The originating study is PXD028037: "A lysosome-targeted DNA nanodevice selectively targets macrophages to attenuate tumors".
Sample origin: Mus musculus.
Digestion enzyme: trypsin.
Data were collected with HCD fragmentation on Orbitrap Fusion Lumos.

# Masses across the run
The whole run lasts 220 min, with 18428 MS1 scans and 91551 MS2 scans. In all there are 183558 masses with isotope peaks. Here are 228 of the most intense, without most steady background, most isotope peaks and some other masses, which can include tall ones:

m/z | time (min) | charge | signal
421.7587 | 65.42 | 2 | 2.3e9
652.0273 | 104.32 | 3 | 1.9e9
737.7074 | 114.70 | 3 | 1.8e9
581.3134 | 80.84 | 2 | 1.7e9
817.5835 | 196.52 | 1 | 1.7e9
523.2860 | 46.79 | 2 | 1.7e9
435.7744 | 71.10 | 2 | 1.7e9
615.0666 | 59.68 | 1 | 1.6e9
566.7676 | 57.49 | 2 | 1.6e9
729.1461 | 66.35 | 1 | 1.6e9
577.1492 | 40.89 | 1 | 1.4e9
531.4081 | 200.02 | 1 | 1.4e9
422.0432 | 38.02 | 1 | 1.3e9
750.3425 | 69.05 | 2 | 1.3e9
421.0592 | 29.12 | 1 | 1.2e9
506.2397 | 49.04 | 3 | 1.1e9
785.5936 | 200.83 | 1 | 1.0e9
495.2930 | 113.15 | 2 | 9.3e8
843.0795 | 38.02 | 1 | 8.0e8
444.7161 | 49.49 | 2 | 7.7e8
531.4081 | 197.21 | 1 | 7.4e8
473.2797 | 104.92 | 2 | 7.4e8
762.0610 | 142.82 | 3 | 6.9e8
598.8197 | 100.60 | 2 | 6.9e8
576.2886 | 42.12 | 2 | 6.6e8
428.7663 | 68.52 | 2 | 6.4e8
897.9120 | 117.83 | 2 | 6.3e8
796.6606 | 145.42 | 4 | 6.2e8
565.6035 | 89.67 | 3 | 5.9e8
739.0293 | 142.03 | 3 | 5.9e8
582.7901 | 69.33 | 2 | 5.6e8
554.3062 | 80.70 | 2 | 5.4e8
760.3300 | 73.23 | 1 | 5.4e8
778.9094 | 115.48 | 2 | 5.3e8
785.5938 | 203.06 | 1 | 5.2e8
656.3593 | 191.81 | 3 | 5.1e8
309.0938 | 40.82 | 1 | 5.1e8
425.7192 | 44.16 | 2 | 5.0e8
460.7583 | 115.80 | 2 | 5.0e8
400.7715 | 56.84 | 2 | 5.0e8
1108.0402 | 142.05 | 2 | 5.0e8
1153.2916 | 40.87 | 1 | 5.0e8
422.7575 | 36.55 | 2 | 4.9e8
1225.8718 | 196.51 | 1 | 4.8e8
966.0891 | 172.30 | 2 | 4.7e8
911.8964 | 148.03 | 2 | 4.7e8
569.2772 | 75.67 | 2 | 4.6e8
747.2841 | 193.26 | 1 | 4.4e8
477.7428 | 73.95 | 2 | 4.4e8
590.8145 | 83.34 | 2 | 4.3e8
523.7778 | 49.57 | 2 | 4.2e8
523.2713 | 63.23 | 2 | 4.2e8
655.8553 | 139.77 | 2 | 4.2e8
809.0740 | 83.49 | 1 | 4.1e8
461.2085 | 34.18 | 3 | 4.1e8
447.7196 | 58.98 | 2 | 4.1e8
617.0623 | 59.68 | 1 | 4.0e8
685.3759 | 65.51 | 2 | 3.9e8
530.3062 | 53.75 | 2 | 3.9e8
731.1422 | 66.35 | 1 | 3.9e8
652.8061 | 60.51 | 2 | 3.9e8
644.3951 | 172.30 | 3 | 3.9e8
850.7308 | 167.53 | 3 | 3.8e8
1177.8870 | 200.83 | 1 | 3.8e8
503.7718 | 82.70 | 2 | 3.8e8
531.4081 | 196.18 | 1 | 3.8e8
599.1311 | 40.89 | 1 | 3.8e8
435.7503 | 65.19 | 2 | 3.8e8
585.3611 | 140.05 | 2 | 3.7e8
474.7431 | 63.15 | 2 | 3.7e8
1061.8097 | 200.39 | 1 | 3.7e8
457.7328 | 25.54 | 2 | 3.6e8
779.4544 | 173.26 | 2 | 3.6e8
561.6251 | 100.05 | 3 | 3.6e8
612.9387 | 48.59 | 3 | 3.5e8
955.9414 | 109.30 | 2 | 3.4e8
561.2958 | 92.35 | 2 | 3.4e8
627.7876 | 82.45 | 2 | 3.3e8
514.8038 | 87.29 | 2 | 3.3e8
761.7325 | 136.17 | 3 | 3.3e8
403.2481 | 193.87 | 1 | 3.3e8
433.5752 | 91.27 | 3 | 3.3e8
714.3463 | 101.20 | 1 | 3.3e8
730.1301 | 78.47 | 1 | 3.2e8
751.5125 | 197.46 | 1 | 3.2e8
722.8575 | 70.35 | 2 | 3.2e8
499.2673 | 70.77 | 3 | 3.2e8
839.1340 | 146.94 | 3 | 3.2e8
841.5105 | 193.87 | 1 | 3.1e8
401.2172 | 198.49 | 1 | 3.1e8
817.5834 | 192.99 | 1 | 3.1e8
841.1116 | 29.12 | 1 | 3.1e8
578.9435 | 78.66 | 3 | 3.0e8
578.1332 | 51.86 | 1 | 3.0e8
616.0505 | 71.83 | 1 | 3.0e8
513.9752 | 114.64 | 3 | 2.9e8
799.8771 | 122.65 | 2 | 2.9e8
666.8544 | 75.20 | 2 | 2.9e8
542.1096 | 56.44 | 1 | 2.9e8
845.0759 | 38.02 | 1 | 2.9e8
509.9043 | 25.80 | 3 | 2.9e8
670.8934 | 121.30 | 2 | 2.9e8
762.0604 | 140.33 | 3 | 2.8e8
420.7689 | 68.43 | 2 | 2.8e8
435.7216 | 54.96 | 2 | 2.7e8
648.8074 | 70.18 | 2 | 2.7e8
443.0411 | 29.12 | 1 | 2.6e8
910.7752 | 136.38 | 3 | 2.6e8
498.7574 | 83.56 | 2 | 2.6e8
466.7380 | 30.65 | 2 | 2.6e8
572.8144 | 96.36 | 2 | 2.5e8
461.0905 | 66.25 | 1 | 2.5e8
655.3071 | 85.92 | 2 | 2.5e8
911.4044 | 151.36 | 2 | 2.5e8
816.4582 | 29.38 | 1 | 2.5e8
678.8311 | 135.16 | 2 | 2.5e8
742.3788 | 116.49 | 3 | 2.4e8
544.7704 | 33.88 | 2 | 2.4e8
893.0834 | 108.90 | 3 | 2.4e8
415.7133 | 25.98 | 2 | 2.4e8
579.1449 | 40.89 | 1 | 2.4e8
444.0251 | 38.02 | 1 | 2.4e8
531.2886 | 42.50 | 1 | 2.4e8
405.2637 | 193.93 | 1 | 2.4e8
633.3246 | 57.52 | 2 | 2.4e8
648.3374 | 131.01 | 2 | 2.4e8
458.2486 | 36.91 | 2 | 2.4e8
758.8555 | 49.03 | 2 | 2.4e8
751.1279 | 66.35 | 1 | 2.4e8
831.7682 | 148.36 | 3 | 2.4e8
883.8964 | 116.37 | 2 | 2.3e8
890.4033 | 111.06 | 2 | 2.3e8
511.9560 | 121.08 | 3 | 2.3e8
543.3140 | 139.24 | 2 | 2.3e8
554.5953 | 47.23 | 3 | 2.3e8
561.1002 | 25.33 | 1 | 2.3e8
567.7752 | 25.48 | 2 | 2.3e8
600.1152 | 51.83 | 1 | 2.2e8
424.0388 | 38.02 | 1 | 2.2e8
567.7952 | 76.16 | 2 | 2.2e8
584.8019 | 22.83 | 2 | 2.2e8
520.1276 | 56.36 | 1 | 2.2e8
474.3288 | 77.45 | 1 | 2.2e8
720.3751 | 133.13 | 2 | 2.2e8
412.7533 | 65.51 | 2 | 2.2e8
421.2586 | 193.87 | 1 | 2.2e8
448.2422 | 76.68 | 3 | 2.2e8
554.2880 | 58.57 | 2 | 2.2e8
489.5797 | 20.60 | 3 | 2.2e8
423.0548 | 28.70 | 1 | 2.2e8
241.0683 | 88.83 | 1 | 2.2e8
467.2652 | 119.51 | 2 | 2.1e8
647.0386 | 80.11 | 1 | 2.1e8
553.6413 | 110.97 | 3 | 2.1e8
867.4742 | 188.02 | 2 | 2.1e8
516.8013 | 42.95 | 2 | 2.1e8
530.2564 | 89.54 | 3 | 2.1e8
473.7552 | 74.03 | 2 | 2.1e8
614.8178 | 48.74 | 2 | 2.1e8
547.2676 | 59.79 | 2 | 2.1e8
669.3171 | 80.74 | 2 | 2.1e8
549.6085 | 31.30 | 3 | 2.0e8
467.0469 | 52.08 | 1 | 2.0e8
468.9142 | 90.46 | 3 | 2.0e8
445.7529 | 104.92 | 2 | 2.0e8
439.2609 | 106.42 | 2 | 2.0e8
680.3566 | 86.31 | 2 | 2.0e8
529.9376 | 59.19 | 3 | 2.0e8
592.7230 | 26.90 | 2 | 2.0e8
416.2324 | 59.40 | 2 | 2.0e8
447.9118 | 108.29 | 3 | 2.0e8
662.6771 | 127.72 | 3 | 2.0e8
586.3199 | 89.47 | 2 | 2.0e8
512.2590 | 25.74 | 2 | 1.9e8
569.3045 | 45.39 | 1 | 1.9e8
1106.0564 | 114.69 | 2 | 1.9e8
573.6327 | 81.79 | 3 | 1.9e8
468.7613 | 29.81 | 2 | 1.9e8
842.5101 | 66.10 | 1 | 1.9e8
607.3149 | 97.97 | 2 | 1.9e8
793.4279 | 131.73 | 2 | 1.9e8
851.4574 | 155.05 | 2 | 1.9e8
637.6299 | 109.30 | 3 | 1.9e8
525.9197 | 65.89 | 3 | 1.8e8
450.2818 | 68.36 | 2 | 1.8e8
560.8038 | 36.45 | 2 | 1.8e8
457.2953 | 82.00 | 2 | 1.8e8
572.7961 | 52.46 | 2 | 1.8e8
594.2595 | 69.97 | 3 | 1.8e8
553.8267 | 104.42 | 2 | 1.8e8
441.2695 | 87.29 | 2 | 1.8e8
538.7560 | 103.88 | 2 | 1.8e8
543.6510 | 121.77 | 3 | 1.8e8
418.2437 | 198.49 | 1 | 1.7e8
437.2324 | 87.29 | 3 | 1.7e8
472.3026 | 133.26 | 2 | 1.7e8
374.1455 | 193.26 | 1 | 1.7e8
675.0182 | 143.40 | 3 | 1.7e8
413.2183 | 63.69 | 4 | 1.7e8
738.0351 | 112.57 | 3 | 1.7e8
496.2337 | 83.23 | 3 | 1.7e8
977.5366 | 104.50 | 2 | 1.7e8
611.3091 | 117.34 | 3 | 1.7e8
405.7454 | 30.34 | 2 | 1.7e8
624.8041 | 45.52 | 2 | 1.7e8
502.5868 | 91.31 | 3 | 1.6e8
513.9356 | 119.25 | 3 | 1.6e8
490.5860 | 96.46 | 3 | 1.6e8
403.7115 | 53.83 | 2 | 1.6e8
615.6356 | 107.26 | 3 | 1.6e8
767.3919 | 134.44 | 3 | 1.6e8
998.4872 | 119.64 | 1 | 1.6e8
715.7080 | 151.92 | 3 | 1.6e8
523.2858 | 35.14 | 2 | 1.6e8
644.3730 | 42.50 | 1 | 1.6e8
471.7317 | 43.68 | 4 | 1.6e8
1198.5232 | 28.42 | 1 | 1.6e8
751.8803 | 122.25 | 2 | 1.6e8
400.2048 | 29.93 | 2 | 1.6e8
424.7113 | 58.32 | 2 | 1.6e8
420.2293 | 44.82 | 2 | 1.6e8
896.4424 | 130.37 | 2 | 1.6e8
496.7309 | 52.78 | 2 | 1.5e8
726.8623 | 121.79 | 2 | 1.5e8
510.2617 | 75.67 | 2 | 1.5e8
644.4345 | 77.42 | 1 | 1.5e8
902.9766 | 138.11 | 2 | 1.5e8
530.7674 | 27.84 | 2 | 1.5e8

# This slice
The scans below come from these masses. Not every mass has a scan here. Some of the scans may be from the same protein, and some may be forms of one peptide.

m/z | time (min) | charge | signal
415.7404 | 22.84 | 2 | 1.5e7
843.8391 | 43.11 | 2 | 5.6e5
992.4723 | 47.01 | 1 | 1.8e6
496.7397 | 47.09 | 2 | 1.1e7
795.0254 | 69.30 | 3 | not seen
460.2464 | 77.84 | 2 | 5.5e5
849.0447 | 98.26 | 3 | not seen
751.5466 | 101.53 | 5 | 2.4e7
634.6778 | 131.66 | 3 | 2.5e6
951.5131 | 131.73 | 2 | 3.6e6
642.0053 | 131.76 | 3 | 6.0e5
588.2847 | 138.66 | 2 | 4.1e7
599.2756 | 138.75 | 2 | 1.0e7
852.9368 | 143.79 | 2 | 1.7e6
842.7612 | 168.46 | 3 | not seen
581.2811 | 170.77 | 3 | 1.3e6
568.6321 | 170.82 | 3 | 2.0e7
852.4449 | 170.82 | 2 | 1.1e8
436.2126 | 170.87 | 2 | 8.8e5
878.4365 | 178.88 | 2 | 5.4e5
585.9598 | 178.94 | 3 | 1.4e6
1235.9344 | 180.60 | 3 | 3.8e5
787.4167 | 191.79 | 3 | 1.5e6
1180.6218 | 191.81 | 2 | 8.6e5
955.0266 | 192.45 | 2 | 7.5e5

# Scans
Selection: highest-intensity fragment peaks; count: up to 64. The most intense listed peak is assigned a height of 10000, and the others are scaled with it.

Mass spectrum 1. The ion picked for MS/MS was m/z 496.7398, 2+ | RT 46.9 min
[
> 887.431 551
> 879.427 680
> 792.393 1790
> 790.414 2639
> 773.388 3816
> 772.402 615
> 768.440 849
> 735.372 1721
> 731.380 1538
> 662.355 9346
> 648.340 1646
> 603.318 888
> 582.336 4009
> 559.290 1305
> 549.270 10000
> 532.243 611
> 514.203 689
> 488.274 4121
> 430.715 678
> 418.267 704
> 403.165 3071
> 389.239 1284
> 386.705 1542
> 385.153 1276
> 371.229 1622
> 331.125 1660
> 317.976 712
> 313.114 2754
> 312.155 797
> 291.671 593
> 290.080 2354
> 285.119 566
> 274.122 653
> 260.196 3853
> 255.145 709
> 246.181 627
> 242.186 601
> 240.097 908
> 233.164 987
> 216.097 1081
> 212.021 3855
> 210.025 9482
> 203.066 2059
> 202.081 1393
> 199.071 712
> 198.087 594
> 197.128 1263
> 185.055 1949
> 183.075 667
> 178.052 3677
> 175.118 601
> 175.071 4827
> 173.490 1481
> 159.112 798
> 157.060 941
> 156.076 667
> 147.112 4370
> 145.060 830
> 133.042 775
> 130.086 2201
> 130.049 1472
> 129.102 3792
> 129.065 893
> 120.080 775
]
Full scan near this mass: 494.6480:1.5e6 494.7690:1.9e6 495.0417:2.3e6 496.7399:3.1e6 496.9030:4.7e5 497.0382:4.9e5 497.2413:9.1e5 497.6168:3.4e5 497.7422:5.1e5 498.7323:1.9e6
Peptide matches:
1. DSQIC[Carbamidomethyl]ELK (confidence 99%)
Annotation: 147.112 is y1 | 260.196 is y2 | 389.239 is y3 | 549.270 is y4 | 662.355 is y5 | 790.414 is y6 | 203.066 is b2 | 331.125 is b3 | 129.102 is y1-H2O | 130.086 is y1-NH3 | 242.186 is y2-H2O | 371.229 is y3-H2O | 532.243 is y4-NH3 | 772.402 is y6-H2O | 773.388 is y6-NH3 | 386.705 is y6-H2O^2 | 430.715 is y7-NH3^2 | 185.055 is b2-H2O | 313.114 is b3-H2O | 175.071 is a2 | 198.087 is internal-SQ-H2O | 216.097 is internal-SQ | 274.122 is internal-IC[Carbamidomethyl] | 290.080 is internal-C[Carbamidomethyl]E | 385.153 is internal-IC[Carbamidomethyl]E-H2O | 403.165 is internal-IC[Carbamidomethyl]E | 133.042 is C(cam) immonium

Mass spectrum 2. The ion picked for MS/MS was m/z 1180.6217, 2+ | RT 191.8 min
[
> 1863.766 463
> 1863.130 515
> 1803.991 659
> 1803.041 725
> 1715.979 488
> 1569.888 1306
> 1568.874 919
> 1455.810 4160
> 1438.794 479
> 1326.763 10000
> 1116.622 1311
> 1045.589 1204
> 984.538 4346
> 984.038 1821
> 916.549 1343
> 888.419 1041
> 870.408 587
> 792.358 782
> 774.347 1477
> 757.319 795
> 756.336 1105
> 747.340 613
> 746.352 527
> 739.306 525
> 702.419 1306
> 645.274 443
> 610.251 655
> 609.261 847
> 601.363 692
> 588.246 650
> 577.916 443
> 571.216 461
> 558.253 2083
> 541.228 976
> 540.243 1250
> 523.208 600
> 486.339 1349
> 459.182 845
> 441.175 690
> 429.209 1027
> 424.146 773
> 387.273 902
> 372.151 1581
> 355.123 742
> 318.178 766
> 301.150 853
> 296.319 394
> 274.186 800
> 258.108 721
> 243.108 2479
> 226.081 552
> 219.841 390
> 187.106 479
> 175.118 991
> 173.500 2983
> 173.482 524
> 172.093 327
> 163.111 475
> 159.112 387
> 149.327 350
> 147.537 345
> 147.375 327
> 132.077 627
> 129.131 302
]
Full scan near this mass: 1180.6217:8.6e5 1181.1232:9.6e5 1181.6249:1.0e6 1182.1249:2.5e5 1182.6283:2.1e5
Peptide matches:
1. SVNQESFIEPLAETITDVLVR (confidence 99%)
Annotation: 175.118 is y1 | 274.186 is y2 | 387.273 is y3 | 486.339 is y4 | 601.363 is y5 | 702.419 is y6 | 916.549 is y8 | 1045.589 is y9 | 1116.622 is y10 | 1326.763 is y12 | 1455.810 is y13 | 1568.874 is y14 | 1715.979 is y15 | 187.106 is b2 | 301.150 is b3 | 429.209 is b4 | 558.253 is b5 | 645.274 is b6 | 792.358 is b7 | 1438.794 is y13-NH3 | 540.243 is b5-H2O | 541.228 is b5-NH3 | 774.347 is b7-H2O | 888.419 is b8-NH3 | 159.112 is a2 | 243.108 is internal-NQ | 258.108 is internal-QE | 372.151 is internal-NQE | 459.182 is internal-NQES | 1569.888 is y14 isotope

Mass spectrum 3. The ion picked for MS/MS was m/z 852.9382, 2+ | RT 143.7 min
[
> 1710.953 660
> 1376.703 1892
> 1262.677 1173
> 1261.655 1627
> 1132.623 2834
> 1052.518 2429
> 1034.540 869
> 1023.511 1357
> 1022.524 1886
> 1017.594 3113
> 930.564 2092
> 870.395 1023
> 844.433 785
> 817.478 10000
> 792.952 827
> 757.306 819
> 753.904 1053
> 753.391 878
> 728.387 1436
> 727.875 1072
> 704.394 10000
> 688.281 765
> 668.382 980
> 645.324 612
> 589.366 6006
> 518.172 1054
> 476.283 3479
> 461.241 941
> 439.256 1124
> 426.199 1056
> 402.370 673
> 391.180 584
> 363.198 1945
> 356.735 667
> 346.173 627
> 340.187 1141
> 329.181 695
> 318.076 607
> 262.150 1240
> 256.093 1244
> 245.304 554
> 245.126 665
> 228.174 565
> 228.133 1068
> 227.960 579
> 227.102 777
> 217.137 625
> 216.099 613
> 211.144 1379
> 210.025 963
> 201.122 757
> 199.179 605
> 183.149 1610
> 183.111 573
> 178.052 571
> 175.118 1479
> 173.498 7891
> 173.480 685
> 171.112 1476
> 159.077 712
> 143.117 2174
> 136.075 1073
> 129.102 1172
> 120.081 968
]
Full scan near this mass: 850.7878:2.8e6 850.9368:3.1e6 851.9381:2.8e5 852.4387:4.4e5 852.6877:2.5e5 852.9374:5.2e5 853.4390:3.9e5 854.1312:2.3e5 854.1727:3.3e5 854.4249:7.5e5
Peptide matches:
1. GLGTDEDSILN[Deamidated]LLTSR (confidence 99%)
Annotation: 175.118 is y1 | 262.150 is y2 | 363.198 is y3 | 476.283 is y4 | 589.366 is y5 | 704.394 is y6 | 817.478 is y7 | 930.564 is y8 | 1017.594 is y9 | 1132.623 is y10 | 1261.655 is y11 | 1376.703 is y12 | 171.112 is b2 | 228.133 is b3 | 329.181 is b4 | 688.281 is b7 | 245.126 is y2-NH3 | 346.173 is y3-NH3 | 426.199 is b5-H2O | 757.306 is b8-H2O | 870.395 is b9-H2O | 143.117 is a2 | 844.433 is prec-NH3^2 | 159.077 is internal-GT | 183.111 is internal-SI-H2O | 201.122 is internal-SI

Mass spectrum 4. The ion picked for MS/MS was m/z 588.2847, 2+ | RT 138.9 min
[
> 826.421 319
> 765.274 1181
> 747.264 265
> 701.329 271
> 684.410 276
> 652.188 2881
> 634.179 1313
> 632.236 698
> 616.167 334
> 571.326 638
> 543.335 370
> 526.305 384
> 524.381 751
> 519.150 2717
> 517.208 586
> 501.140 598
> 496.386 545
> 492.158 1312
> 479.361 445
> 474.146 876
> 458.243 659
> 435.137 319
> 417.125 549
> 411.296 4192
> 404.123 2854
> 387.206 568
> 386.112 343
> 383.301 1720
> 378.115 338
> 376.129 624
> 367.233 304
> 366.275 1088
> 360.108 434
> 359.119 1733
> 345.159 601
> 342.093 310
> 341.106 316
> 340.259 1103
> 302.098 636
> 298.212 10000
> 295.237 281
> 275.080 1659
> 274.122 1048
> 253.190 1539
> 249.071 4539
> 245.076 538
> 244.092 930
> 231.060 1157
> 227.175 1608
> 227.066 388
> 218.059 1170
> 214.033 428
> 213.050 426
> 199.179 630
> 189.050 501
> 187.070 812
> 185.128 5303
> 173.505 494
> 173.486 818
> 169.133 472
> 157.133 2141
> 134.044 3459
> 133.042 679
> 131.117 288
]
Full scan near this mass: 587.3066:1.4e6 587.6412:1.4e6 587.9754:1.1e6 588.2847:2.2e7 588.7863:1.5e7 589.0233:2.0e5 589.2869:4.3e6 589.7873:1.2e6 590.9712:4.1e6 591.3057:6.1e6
Peptide matches:
1. ALLLLC[Carbamidomethyl]GGEDD (confidence 99%)
Annotation: 134.044 is y1 | 249.071 is y2 | 378.115 is y3 | 435.137 is y4 | 492.158 is y5 | 652.188 is y6 | 765.274 is y7 | 185.128 is b2 | 298.212 is b3 | 411.296 is b4 | 524.381 is b5 | 684.410 is b6 | 231.060 is y2-H2O | 360.108 is y3-H2O | 417.125 is y4-H2O | 474.146 is y5-H2O | 634.179 is y6-H2O | 747.264 is y7-H2O | 157.133 is a2 | 383.301 is a4 | 496.386 is a5 | 187.070 is internal-GE | 199.179 is internal-LL-CO | 218.059 is internal-C[Carbamidomethyl]G | 227.066 is internal-ED-H2O | 227.175 is internal-LL | 244.092 is internal-GGE | 245.076 is internal-ED | 274.122 is internal-LC[Carbamidomethyl] | 275.080 is internal-C[Carbamidomethyl]GG | 302.098 is internal-GED | 340.259 is internal-LLL | 359.119 is internal-GGED | 387.206 is internal-LLC[Carbamidomethyl] | 404.123 is internal-C[Carbamidomethyl]GGE | 133.042 is C(cam) immonium

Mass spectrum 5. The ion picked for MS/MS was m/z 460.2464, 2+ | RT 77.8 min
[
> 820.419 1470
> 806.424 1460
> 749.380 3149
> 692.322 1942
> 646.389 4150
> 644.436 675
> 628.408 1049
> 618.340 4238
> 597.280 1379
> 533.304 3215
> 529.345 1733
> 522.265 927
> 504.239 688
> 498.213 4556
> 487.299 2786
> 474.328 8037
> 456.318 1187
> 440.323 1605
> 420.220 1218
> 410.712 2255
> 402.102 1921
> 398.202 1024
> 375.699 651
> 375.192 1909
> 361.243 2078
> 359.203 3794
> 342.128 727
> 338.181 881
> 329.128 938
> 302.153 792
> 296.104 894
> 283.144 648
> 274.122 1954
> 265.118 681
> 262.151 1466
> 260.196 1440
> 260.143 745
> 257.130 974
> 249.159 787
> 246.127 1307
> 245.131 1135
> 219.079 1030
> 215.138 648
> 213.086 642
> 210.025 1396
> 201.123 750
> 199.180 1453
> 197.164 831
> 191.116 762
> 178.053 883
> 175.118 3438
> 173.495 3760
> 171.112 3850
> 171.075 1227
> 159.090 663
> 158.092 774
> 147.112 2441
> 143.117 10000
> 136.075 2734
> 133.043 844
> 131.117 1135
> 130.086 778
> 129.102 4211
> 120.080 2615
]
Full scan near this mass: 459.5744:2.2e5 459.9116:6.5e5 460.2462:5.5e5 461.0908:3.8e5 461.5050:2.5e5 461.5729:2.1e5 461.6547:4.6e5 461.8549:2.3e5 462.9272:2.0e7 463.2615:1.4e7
Peptide matches:
1. VAMMKPSR (confidence 99%)
Annotation: 175.118 is y1 | 262.151 is y2 | 359.203 is y3 | 487.299 is y4 | 618.340 is y5 | 749.380 is y6 | 375.192 is y6^2 | 820.419 is y7 | 410.712 is y7^2 | 171.112 is b2 | 302.153 is b3 | 158.092 is y1-NH3 | 143.117 is a2

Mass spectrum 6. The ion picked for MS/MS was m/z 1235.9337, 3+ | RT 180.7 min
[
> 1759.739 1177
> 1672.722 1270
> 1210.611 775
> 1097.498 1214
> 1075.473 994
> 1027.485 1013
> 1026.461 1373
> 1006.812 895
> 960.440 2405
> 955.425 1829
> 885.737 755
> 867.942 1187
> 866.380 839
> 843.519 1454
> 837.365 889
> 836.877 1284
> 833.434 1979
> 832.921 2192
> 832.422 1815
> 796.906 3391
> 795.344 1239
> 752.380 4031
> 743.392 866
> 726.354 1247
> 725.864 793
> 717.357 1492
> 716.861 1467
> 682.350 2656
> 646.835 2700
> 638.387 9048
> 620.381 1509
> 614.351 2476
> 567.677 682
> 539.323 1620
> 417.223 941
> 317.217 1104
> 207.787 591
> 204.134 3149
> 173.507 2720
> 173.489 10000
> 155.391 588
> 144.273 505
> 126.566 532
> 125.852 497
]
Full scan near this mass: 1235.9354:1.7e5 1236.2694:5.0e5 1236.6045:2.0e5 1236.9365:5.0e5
Peptide matches:
1. SPGLLAVPPEEMAASAAAAIVSPEEELDGC[Carbamidomethyl]EPEAIGK (confidence 90%)
Annotation: 204.134 is y2 | 317.217 is y3 | 614.351 is y6 | 743.392 is y7 | 960.440 is y9 | 1075.473 is y10 | 1672.722 is y15 | 836.877 is y15^2 | 1759.739 is y16 | 539.323 is b6 | 638.387 is b7 | 726.354 is y7-NH3 | 620.381 is b7-H2O

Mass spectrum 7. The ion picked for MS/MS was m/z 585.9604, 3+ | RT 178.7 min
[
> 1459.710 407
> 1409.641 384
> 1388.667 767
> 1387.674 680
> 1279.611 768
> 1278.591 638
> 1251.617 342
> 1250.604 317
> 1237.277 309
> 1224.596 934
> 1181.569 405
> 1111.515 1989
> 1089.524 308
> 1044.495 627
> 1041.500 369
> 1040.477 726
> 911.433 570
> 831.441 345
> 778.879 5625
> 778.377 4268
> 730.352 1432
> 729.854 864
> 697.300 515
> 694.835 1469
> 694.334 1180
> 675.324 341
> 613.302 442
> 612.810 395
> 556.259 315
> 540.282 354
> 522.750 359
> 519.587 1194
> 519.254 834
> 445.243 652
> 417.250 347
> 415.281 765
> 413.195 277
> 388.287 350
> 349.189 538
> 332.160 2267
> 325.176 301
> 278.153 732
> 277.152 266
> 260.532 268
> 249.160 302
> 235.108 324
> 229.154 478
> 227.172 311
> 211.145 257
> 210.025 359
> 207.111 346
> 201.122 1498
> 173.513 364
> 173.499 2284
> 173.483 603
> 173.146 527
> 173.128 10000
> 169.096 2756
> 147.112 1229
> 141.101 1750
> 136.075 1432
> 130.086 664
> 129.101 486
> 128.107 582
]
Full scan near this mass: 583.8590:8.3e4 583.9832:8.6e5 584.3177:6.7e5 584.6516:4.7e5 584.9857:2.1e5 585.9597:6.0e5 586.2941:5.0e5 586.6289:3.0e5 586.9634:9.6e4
Peptide matches:
1. SIPAYLAETLYYAMK with a sodium ion in place of a proton (+21.982 Da) (unlocalised) (confidence 90%)
Annotation: 147.112 is y1 | 278.153 is y2 | 349.189 is y3 | 675.324 is y5 | 1040.477 is y8 | 1111.515 is y9 | 556.259 is y9^2 | 1224.596 is y10 | 612.810 is y10^2 | 1387.674 is y11 | 694.334 is y11^2 | 729.854 is y12^2 | 778.377 is y13^2 | 519.254 is y13^3 | 201.122 is b2 | 129.101 is y1-H2O | 130.086 is y1-NH3 | 332.160 is y3-NH3 | 173.128 is a2 | 141.101 is internal-PA-CO | 169.096 is internal-PA | 211.145 is internal-IP | 235.108 is internal-AY | 445.243 is internal-IPAY | 136.075 is Y immonium | 519.587 is y13^3 isotope | 694.835 is y11^2 isotope | 730.352 is y12^2 isotope | 778.879 is y13^2 isotope | 1388.667 is y11 isotope

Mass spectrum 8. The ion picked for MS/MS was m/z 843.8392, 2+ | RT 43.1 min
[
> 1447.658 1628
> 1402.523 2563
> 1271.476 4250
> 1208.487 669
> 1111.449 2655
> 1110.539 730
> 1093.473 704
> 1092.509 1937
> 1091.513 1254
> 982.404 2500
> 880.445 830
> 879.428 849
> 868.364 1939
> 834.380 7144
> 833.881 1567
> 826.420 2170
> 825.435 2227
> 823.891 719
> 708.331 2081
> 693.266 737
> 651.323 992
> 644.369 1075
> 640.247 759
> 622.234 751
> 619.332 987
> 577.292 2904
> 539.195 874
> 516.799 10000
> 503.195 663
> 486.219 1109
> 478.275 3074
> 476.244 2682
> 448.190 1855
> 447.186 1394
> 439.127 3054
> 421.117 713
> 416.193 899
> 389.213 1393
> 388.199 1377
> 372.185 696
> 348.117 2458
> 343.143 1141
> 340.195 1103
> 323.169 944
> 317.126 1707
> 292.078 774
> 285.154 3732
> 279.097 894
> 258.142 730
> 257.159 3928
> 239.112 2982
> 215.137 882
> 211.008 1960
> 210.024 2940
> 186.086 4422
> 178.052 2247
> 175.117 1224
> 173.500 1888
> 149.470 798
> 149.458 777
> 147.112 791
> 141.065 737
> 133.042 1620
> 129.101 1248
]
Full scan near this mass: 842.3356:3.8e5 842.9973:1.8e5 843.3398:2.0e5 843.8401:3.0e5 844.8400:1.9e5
Peptide matches:
1. GGAVMC[Carbamidomethyl]ENC[Carbamidomethyl]MTSNQK (confidence 99%)
Annotation: 147.112 is y1 | 389.213 is y3 | 476.244 is y4 | 577.292 is y5 | 708.331 is y6 | 868.364 is y7 | 982.404 is y8 | 1111.449 is y9 | 1271.476 is y10 | 1402.523 is y11 | 186.086 is b3 | 285.154 is b4 | 416.193 is b5 | 129.101 is y1-H2O | 257.159 is y2-H2O | 258.142 is y2-NH3 | 372.185 is y3-NH3 | 388.199 is a5 | 421.117 is internal-MC[Carbamidomethyl]E | 133.042 is C(cam) immonium

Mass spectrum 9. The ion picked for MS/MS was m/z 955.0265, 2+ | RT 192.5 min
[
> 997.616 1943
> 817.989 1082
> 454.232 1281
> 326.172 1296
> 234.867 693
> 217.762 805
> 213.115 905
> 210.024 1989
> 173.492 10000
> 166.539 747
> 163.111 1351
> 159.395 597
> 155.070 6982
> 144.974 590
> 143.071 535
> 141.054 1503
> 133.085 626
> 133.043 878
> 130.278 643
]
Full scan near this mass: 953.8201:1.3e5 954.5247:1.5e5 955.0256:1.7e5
Peptide matches:
1. RPRNMC[Carbamidomethyl]PILKIHM[Oxidation]VK (confidence 35%)
2. RPRNM[Oxidation]C[Carbamidomethyl]PILKIHMVK (confidence 20%)
3. none of these (confidence 45%)
Annotation, taking the likeliest candidate: 997.616 is y8 | 133.043 is C(cam) immonium

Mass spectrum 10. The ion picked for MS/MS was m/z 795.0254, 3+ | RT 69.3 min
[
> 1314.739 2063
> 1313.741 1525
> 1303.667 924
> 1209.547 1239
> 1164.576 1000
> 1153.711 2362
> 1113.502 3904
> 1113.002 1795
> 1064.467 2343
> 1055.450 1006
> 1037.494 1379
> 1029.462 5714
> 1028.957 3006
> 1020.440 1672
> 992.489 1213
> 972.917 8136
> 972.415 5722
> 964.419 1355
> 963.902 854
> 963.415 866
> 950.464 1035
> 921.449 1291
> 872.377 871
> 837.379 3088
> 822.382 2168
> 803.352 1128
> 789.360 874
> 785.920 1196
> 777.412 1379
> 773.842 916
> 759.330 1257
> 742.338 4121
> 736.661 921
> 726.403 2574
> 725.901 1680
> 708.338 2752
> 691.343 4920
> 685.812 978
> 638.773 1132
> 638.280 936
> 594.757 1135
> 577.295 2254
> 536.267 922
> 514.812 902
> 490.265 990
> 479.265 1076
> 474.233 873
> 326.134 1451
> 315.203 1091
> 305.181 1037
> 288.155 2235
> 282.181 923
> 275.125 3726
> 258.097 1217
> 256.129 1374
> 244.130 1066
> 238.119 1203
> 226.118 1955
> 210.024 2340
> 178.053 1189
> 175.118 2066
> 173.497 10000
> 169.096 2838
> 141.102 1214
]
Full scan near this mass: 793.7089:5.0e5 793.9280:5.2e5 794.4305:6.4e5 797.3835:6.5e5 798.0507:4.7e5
Peptide matches:
1. ASPALGSGHHDGSGDSLEMSSLDR (confidence 99%)
Annotation: 175.118 is y1 | 490.265 is y4 | 577.295 is y5 | 708.338 is y6 | 837.379 is y7 | 950.464 is y8 | 1037.494 is y9 | 1209.547 is y11 | 803.352 is y15^2 | 972.415 is y19^2 | 1028.957 is y20^2 | 1064.467 is y21^2 | 1113.002 is y22^2 | 742.338 is y22^3 | 256.129 is b3 | 773.842 is b17^2 | 963.415 is y19-H2O^2 | 963.902 is y19-NH3^2 | 1020.440 is y20-NH3^2 | 238.119 is b3-H2O | 479.265 is b6-H2O | 789.360 is prec-NH3^3 | 282.181 is internal-PAL | 288.155 is internal-SSL | 972.917 is y19^2 isotope | 1029.462 is y20^2 isotope | 1113.502 is y22^2 isotope

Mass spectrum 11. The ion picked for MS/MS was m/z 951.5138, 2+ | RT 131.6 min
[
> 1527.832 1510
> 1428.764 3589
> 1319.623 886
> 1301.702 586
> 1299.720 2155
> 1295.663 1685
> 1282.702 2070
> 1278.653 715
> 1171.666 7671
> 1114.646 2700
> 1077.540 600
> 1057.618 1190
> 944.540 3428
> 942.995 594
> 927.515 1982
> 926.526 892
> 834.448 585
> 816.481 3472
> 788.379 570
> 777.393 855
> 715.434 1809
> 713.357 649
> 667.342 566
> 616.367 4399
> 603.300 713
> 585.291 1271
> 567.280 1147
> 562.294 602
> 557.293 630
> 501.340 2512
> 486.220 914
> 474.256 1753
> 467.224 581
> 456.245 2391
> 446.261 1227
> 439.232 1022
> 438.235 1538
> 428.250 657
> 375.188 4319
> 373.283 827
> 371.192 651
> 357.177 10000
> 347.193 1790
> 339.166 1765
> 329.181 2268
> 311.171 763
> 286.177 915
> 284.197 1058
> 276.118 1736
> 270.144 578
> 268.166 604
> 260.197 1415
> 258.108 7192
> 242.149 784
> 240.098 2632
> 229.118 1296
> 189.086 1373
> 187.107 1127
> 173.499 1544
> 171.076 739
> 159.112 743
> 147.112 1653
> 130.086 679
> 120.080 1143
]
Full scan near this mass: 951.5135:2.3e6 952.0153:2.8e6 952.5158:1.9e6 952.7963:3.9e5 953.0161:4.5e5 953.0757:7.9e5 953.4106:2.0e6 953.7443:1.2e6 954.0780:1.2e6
Peptide matches:
1. STSVVEQGGIQTVDQLIK (confidence 99%)
Annotation: 147.112 is y1 | 260.197 is y2 | 373.283 is y3 | 501.340 is y4 | 616.367 is y5 | 715.434 is y6 | 816.481 is y7 | 944.540 is y8 | 1057.618 is y9 | 1114.646 is y10 | 1171.666 is y11 | 1299.720 is y12 | 1428.764 is y13 | 1527.832 is y14 | 189.086 is b2 | 276.118 is b3 | 375.188 is b4 | 474.256 is b5 | 603.300 is b6 | 788.379 is b8 | 130.086 is y1-NH3 | 926.526 is y8-H2O | 927.515 is y8-NH3 | 1282.702 is y12-NH3 | 171.076 is b2-H2O | 258.108 is b3-H2O | 357.177 is b4-H2O | 456.245 is b5-H2O | 585.291 is b6-H2O | 347.193 is a4 | 446.261 is a5 | 942.995 is prec-NH3^2 | 159.112 is internal-SV-CO | 187.107 is internal-SV | 229.118 is internal-VE | 242.149 is internal-IQ | 268.166 is internal-SVV-H2O | 286.177 is internal-SVV | 311.171 is internal-QTV-H2O | 329.181 is internal-QTV

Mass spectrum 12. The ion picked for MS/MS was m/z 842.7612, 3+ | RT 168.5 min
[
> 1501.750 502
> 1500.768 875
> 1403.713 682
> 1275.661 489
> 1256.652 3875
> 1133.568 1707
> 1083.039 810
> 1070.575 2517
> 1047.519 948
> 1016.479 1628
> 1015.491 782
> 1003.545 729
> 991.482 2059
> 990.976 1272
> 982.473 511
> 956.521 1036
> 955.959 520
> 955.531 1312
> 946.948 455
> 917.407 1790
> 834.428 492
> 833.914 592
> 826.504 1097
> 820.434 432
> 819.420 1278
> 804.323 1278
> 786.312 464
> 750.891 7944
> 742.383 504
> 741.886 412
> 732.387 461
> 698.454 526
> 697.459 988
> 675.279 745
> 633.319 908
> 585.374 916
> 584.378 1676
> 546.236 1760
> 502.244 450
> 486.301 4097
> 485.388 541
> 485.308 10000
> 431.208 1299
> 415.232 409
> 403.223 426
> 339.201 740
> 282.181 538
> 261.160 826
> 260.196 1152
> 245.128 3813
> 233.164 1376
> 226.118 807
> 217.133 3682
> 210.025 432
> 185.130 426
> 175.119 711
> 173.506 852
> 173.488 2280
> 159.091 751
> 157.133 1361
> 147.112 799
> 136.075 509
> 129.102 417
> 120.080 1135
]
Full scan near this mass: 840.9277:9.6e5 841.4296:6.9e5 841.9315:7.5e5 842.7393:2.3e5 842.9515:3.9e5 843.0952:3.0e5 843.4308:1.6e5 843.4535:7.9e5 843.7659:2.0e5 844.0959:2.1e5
Peptide matches:
1. FLTALAQDGVINEEALSVTELDR with a sodium ion in place of a proton (+21.982 Da) (unlocalised) (confidence 90%)
Annotation: 175.119 is y1 | 633.319 is y5 | 732.387 is y6 | 819.420 is y7 | 1003.545 is y9 | 833.914 is y15^2 | 990.976 is y18^2 | 1047.519 is y19^2 | 1083.039 is y20^2 | 1133.568 is y21^2 | 261.160 is b2 | 946.948 is y17-NH3^2 | 415.232 is b4-H2O | 233.164 is a2 | 120.080 is F immonium | 991.482 is y18^2 isotope

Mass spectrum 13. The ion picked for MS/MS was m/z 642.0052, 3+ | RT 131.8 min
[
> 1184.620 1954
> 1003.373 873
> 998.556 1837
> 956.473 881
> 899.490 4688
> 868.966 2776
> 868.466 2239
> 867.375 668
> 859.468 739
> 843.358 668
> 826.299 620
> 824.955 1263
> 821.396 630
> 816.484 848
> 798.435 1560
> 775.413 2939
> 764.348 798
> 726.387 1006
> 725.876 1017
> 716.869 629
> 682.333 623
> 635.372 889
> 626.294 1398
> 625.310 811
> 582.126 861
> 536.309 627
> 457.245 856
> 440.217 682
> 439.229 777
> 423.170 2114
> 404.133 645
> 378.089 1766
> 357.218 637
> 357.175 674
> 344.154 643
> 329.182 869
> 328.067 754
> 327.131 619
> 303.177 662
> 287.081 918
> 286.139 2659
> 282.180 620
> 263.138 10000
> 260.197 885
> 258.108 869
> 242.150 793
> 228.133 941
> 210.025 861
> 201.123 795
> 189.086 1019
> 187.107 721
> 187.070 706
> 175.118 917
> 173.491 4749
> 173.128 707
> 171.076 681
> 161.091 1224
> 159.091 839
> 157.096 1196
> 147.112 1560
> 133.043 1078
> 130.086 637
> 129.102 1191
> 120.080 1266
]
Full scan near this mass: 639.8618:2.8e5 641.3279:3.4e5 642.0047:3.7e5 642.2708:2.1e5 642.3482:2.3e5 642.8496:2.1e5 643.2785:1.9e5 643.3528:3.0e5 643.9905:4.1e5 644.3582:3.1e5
Peptide matches:
1. STSVVEQGGIQTVDQLIK plus a sodium ion in place of a proton (+21.982 Da), site not determined (confidence 40%)
2. none of these (confidence 60%)
Annotation: 147.112 is y1 | 260.197 is y2 | 816.484 is y7 | 725.876 is y13^2 | 775.413 is y14^2 | 824.955 is y15^2 | 868.466 is y16^2 | 189.086 is b2 | 867.375 is b9 | 129.102 is y1-H2O | 130.086 is y1-NH3 | 716.869 is y13-H2O^2 | 859.468 is y16-H2O^2 | 171.076 is b2-H2O | 258.108 is b3-H2O | 357.175 is b4-H2O | 161.091 is a2 | 228.133 is internal-GGI | 329.182 is internal-QTV | 868.966 is y16^2 isotope

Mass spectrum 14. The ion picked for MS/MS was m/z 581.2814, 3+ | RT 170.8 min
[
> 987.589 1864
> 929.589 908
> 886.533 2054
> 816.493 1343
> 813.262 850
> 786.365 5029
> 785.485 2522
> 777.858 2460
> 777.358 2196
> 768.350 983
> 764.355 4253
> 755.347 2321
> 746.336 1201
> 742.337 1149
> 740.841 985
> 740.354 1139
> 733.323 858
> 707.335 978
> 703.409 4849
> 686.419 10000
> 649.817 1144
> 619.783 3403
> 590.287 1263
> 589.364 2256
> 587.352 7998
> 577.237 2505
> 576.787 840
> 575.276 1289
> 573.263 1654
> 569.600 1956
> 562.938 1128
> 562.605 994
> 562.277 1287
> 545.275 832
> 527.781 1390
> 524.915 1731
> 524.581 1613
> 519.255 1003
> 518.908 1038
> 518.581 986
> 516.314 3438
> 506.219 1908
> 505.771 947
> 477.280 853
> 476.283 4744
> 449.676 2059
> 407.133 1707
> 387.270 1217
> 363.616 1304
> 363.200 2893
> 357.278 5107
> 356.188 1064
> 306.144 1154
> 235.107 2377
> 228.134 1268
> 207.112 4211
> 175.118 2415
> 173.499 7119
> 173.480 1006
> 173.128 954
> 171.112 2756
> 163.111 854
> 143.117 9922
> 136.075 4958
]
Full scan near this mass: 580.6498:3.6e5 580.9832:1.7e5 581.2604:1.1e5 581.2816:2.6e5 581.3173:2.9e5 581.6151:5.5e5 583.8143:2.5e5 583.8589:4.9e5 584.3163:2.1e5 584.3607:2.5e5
Relative to scan 3, this peptide measures about 36.96 Da heavier. Shared peaks include that scan's b2, b3, y1, y3, y4 and y5.
Peptide matches:
1. GLGTDEDSILNLLTSR + a calcium ion in place of two protons (+37.947 Da) (site open) (confidence 90%)
Annotation: 175.118 is y1 | 363.200 is y3 | 476.283 is y4 | 589.364 is y5 | 703.409 is y6 | 816.493 is y7 | 929.589 is y8 | 649.817 is y11^2 | 707.335 is y12^2 | 786.365 is y14^2 | 524.581 is y14^3 | 562.277 is y15^3 | 171.112 is b2 | 228.134 is b3 | 813.262 is b8 | 777.358 is y14-H2O^2 | 777.858 is y14-NH3^2 | 143.117 is a2 | 575.276 is prec-H2O^3 | 524.915 is y14^3 isotope

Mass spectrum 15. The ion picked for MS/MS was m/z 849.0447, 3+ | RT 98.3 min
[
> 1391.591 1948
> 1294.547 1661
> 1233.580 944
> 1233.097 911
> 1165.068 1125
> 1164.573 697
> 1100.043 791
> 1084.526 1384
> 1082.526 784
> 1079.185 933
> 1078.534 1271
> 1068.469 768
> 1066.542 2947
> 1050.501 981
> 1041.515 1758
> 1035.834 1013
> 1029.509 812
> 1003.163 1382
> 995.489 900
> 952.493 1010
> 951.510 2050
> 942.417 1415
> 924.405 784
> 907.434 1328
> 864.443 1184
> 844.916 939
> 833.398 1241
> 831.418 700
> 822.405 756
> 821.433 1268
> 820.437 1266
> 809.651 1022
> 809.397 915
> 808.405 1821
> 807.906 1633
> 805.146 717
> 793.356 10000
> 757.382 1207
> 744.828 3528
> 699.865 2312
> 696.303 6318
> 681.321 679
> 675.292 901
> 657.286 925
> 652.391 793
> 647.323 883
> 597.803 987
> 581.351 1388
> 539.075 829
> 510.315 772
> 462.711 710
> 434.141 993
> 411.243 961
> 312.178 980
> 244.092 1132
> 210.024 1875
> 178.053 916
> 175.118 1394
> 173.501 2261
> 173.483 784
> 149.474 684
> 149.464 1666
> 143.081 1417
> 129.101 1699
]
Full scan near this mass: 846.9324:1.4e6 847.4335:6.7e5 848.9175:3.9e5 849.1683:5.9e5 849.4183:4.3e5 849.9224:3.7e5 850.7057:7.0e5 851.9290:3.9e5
Peptide matches:
1. SSGADGSLPSTPPPPEEEEDDLYR (confidence 90%)
Annotation: 175.118 is y1 | 681.321 is y5 | 1294.547 is y10 | 1391.591 is y11 | 696.303 is y11^2 | 744.828 is y12^2 | 793.356 is y13^2 | 675.292 is b8 | 657.286 is b8-H2O | 942.417 is b11-H2O | 1233.580 is b14-H2O | 244.092 is internal-GAD

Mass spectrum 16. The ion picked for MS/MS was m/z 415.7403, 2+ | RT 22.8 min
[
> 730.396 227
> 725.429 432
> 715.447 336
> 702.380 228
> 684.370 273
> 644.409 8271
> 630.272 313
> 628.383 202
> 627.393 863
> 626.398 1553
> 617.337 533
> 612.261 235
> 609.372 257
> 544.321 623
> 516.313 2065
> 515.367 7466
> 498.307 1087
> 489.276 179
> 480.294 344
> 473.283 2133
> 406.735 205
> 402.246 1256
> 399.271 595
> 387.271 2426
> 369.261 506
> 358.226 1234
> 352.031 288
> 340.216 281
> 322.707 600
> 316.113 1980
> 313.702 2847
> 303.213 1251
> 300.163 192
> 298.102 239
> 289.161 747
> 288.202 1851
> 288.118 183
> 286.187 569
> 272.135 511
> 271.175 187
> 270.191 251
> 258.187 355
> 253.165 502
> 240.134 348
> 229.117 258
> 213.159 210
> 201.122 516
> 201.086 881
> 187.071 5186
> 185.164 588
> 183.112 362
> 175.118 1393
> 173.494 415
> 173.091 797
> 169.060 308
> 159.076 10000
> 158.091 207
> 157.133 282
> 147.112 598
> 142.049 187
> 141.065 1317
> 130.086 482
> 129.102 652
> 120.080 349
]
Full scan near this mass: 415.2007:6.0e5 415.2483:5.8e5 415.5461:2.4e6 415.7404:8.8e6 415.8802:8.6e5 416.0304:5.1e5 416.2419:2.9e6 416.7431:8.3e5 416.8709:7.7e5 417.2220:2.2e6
Peptide matches:
1. DAEVLRK (confidence 98%)
Annotation: 147.112 is y1 | 303.213 is y2 | 515.367 is y4 | 258.187 is y4^2 | 644.409 is y5 | 322.707 is y5^2 | 715.447 is y6 | 358.226 is y6^2 | 187.071 is b2 | 316.113 is b3 | 684.370 is b6 | 129.102 is y1-H2O | 130.086 is y1-NH3 | 286.187 is y2-NH3 | 399.271 is y3-NH3 | 626.398 is y5-H2O | 313.702 is y5-H2O^2 | 169.060 is b2-H2O | 298.102 is b3-H2O | 159.076 is a2 | 288.118 is a3 | 406.735 is prec-H2O^2 | 173.091 is internal-AE-CO | 185.164 is internal-VL-CO | 201.086 is internal-AE | 201.122 is internal-EV-CO | 213.159 is internal-VL | 229.117 is internal-EV | 270.191 is internal-LR | 369.261 is internal-VLR | 498.307 is internal-EVLR
Likely co-fragmented peptide: EKAEGDAAALNR/3 at m/z 415.55, with 175.118 is y1 | 289.161 is y2 | 402.246 is y3 | 473.283 is y4 | 544.321 is y5 | 630.272 is b6

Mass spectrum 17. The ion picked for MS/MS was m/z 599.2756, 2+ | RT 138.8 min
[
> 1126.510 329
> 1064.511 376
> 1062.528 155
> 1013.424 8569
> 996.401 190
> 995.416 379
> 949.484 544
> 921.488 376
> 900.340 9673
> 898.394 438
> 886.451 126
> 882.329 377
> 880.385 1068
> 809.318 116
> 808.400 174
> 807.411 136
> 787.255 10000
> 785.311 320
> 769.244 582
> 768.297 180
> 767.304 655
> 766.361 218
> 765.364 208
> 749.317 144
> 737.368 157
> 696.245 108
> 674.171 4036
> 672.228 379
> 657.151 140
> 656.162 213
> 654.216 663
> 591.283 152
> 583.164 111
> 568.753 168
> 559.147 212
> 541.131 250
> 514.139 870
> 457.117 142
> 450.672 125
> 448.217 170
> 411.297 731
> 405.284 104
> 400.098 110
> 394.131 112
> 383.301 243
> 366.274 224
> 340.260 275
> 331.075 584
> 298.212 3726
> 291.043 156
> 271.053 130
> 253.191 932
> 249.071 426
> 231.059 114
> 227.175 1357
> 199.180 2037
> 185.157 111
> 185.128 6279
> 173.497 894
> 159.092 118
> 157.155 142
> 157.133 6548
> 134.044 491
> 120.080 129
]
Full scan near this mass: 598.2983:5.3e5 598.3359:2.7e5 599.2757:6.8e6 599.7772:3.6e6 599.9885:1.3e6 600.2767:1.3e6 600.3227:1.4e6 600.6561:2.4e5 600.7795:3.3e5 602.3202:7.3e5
Compared with scan 4, this peptide measures about 21.98 Da heavier. The peaks in common include scan 4's b2, b3, b4, y1 and y2. Shifted by that mass: scan 4's y3 to 400.098, y4 to 457.117, y5 to 514.139, y6 to 674.171, y7 to 787.255.
Peptide matches:
1. ALLLLC[Carbamidomethyl]GGEDD with a sodium ion in place of a proton (+21.982 Da); the site is not settled (confidence 90%)
Annotation: 134.044 is y1 | 249.071 is y2 | 400.098 is y3 | 457.117 is y4 | 514.139 is y5 | 674.171 is y6 | 787.255 is y7 | 900.340 is y8 | 1013.424 is y9 | 1126.510 is y10 | 185.128 is b2 | 298.212 is b3 | 411.297 is b4 | 949.484 is b9 | 1064.511 is b10 | 231.059 is y2-H2O | 656.162 is y6-H2O | 769.244 is y7-H2O | 882.329 is y8-H2O | 995.416 is y9-H2O | 157.133 is a2 | 383.301 is a4 | 921.488 is a9 | 199.180 is internal-LL-CO | 227.175 is internal-LL | 340.260 is internal-LLL

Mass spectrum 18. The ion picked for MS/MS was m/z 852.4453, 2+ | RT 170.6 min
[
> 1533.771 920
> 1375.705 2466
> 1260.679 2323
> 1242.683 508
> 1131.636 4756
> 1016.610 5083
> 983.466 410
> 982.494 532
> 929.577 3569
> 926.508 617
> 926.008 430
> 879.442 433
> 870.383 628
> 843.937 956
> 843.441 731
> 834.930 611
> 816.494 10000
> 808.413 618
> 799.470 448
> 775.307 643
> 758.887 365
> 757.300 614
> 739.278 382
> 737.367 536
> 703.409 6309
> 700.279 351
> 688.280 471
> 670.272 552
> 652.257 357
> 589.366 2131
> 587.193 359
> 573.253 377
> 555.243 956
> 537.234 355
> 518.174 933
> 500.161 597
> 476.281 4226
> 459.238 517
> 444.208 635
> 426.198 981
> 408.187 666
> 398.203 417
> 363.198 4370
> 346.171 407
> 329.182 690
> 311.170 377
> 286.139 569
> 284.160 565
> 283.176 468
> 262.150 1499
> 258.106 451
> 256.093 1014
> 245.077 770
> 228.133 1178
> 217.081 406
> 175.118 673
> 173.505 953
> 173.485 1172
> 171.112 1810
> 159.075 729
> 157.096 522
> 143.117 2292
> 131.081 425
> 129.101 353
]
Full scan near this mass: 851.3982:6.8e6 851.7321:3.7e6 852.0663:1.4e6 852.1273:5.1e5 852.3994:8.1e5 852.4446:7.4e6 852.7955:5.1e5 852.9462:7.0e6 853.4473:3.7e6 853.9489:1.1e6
Relative to scan 3, this peptide measures about 0.99 Da lighter. Recurring here: scan 3's b3, b4, b7, y1, y2, y3, y4 and y5. Shifted by that mass: scan 3's y6 to 703.409, y7 to 816.494, y8 to 929.577, y9 to 1016.610, y10 to 1131.636.
Peptide matches:
1. GLGTDEDSILNLLTSR (confidence 99%)
Annotation: 175.118 is y1 | 262.150 is y2 | 363.198 is y3 | 476.281 is y4 | 589.366 is y5 | 703.409 is y6 | 816.494 is y7 | 929.577 is y8 | 1016.610 is y9 | 1131.636 is y10 | 1260.679 is y11 | 1375.705 is y12 | 1533.771 is y14 | 171.112 is b2 | 228.133 is b3 | 329.182 is b4 | 444.208 is b5 | 573.253 is b6 | 688.280 is b7 | 775.307 is b8 | 346.171 is y3-NH3 | 799.470 is y7-NH3 | 311.170 is b4-H2O | 426.198 is b5-H2O | 555.243 is b6-H2O | 670.272 is b7-H2O | 757.300 is b8-H2O | 870.383 is b9-H2O | 983.466 is b10-H2O | 143.117 is a2 | 843.441 is prec-H2O^2 | 843.937 is prec-NH3^2 | 131.081 is internal-GT-CO | 159.075 is internal-GT | 217.081 is internal-TD | 245.077 is internal-DE

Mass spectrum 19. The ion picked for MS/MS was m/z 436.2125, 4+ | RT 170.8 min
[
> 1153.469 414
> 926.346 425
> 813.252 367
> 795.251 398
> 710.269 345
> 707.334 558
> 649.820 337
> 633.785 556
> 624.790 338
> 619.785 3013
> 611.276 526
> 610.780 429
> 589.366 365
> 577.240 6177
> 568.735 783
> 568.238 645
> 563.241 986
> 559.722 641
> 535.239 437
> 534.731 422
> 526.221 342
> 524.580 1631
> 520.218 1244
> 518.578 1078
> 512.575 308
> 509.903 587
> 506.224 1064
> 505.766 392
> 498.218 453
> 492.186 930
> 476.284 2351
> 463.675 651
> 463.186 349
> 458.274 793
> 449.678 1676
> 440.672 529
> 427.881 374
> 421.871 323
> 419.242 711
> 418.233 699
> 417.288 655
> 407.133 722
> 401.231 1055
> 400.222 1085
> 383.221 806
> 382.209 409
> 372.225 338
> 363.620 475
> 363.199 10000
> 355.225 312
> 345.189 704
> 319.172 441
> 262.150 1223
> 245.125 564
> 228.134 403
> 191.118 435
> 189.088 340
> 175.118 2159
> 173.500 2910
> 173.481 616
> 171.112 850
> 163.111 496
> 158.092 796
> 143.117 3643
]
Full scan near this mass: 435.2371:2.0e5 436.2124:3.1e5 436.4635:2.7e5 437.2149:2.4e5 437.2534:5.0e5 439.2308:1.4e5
Same neutral mass as scan 14, in a different charge state and at about the same time. Shared peaks include scan 14's b3, b8, y1, y3, y4, y5, y11^2 and y12^2.
Peptide matches:
1. GLGTDEDSILNLLTSR, carrying a calcium ion in place of two protons (+37.947 Da) at an undetermined site (confidence 90%)
Annotation: 175.118 is y1 | 262.150 is y2 | 363.199 is y3 | 476.284 is y4 | 589.366 is y5 | 649.820 is y11^2 | 707.334 is y12^2 | 171.112 is b2 | 228.134 is b3 | 813.252 is b8 | 926.346 is b9 | 1153.469 is b11 | 158.092 is y1-NH3 | 245.125 is y2-NH3 | 345.189 is y3-H2O | 458.274 is y4-H2O | 795.251 is b8-H2O | 143.117 is a2

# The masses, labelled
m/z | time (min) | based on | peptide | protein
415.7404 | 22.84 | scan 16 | DAEVLRK | Anxa5 (or a close relative)
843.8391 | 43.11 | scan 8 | GGAVMC[Carbamidomethyl]ENC[Carbamidomethyl]MTSNQK | Gatad2a
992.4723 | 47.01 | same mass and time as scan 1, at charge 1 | DSQIC[Carbamidomethyl]ELK | Manf (or a close relative)
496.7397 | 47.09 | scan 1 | DSQIC[Carbamidomethyl]ELK | Manf (or a close relative)
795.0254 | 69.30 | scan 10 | ASPALGSGHHDGSGDSLEMSSLDR | Tomm70
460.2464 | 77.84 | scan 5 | VAMMKPSR | Anxa5
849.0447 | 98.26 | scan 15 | SSGADGSLPSTPPPPEEEEDDLYR | Mcl1
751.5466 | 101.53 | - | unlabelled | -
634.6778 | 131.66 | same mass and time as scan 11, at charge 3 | STSVVEQGGIQTVDQLIK | Pdcd6ip
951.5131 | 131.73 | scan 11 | STSVVEQGGIQTVDQLIK | Pdcd6ip
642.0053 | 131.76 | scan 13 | STSVVEQGGIQTVDQLIK plus a sodium ion in place of a proton (+21.982 Da), site not determined (only a guess) | Pdcd6ip, if the peptide is right
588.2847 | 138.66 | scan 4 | ALLLLC[Carbamidomethyl]GGEDD | Anxa5
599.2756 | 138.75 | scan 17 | ALLLLC[Carbamidomethyl]GGEDD + a sodium ion in place of a proton (+21.982 Da) (site open) | Anxa5
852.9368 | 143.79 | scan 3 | GLGTDEDSILN[Deamidated]LLTSR | Anxa5
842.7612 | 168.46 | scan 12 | FLTALAQDGVINEEALSVTELDR with a sodium ion in place of a proton (+21.982 Da); the site is not settled | Pdcd6ip
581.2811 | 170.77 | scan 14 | GLGTDEDSILNLLTSR + a calcium ion in place of two protons (+37.947 Da) (site open) | Anxa5
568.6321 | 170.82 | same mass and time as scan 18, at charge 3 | GLGTDEDSILNLLTSR | Anxa5
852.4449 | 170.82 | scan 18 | GLGTDEDSILNLLTSR | Anxa5
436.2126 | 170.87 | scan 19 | GLGTDEDSILNLLTSR with a calcium ion in place of two protons (+37.947 Da) (unlocalised) | Anxa5
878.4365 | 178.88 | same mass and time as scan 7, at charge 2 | SIPAYLAETLYYAMK, carrying a sodium ion in place of a proton (+21.982 Da) at an undetermined site | Anxa5
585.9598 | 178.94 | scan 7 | SIPAYLAETLYYAMK with a sodium ion in place of a proton (+21.982 Da) (unlocalised) | Anxa5
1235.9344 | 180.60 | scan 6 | SPGLLAVPPEEMAASAAAAIVSPEEELDGC[Carbamidomethyl]EPEAIGK | Mcl1
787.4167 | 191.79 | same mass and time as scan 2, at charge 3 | SVNQESFIEPLAETITDVLVR | Mcl1
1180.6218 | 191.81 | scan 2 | SVNQESFIEPLAETITDVLVR | Mcl1
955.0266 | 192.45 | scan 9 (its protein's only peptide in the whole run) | RPRNMC[Carbamidomethyl]PILKIHM[Oxidation]VK (only a guess) | Steap2, if the peptide is right (rests on one peptide)

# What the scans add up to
- Scans 2, 6 and 15: 3 peptides of Induced myeloid leukemia cell differentiation protein Mcl-1 homolog (Mcl1, P97287). These scans cover residues 81-117, 134-157 and 261-281 of its 331 residues.
- Scans 3, 4, 5, 7, 14, 16, 17, 18 and 19: 5 peptides of Annexin A5 (Anxa5, P48036). These scans cover residues 18-24, 28-43, 80-87, 244-258 and 309-319 of its 319 residues. 1 of the peptides could also come from a close relative.
- Scans 11 and 12: 2 peptides of Programmed cell death 6-interacting protein (Pdcd6ip, Q9WU78). These scans cover residues 421-438 and 584-606 of its 869 residues. Scan 13 may belong here too.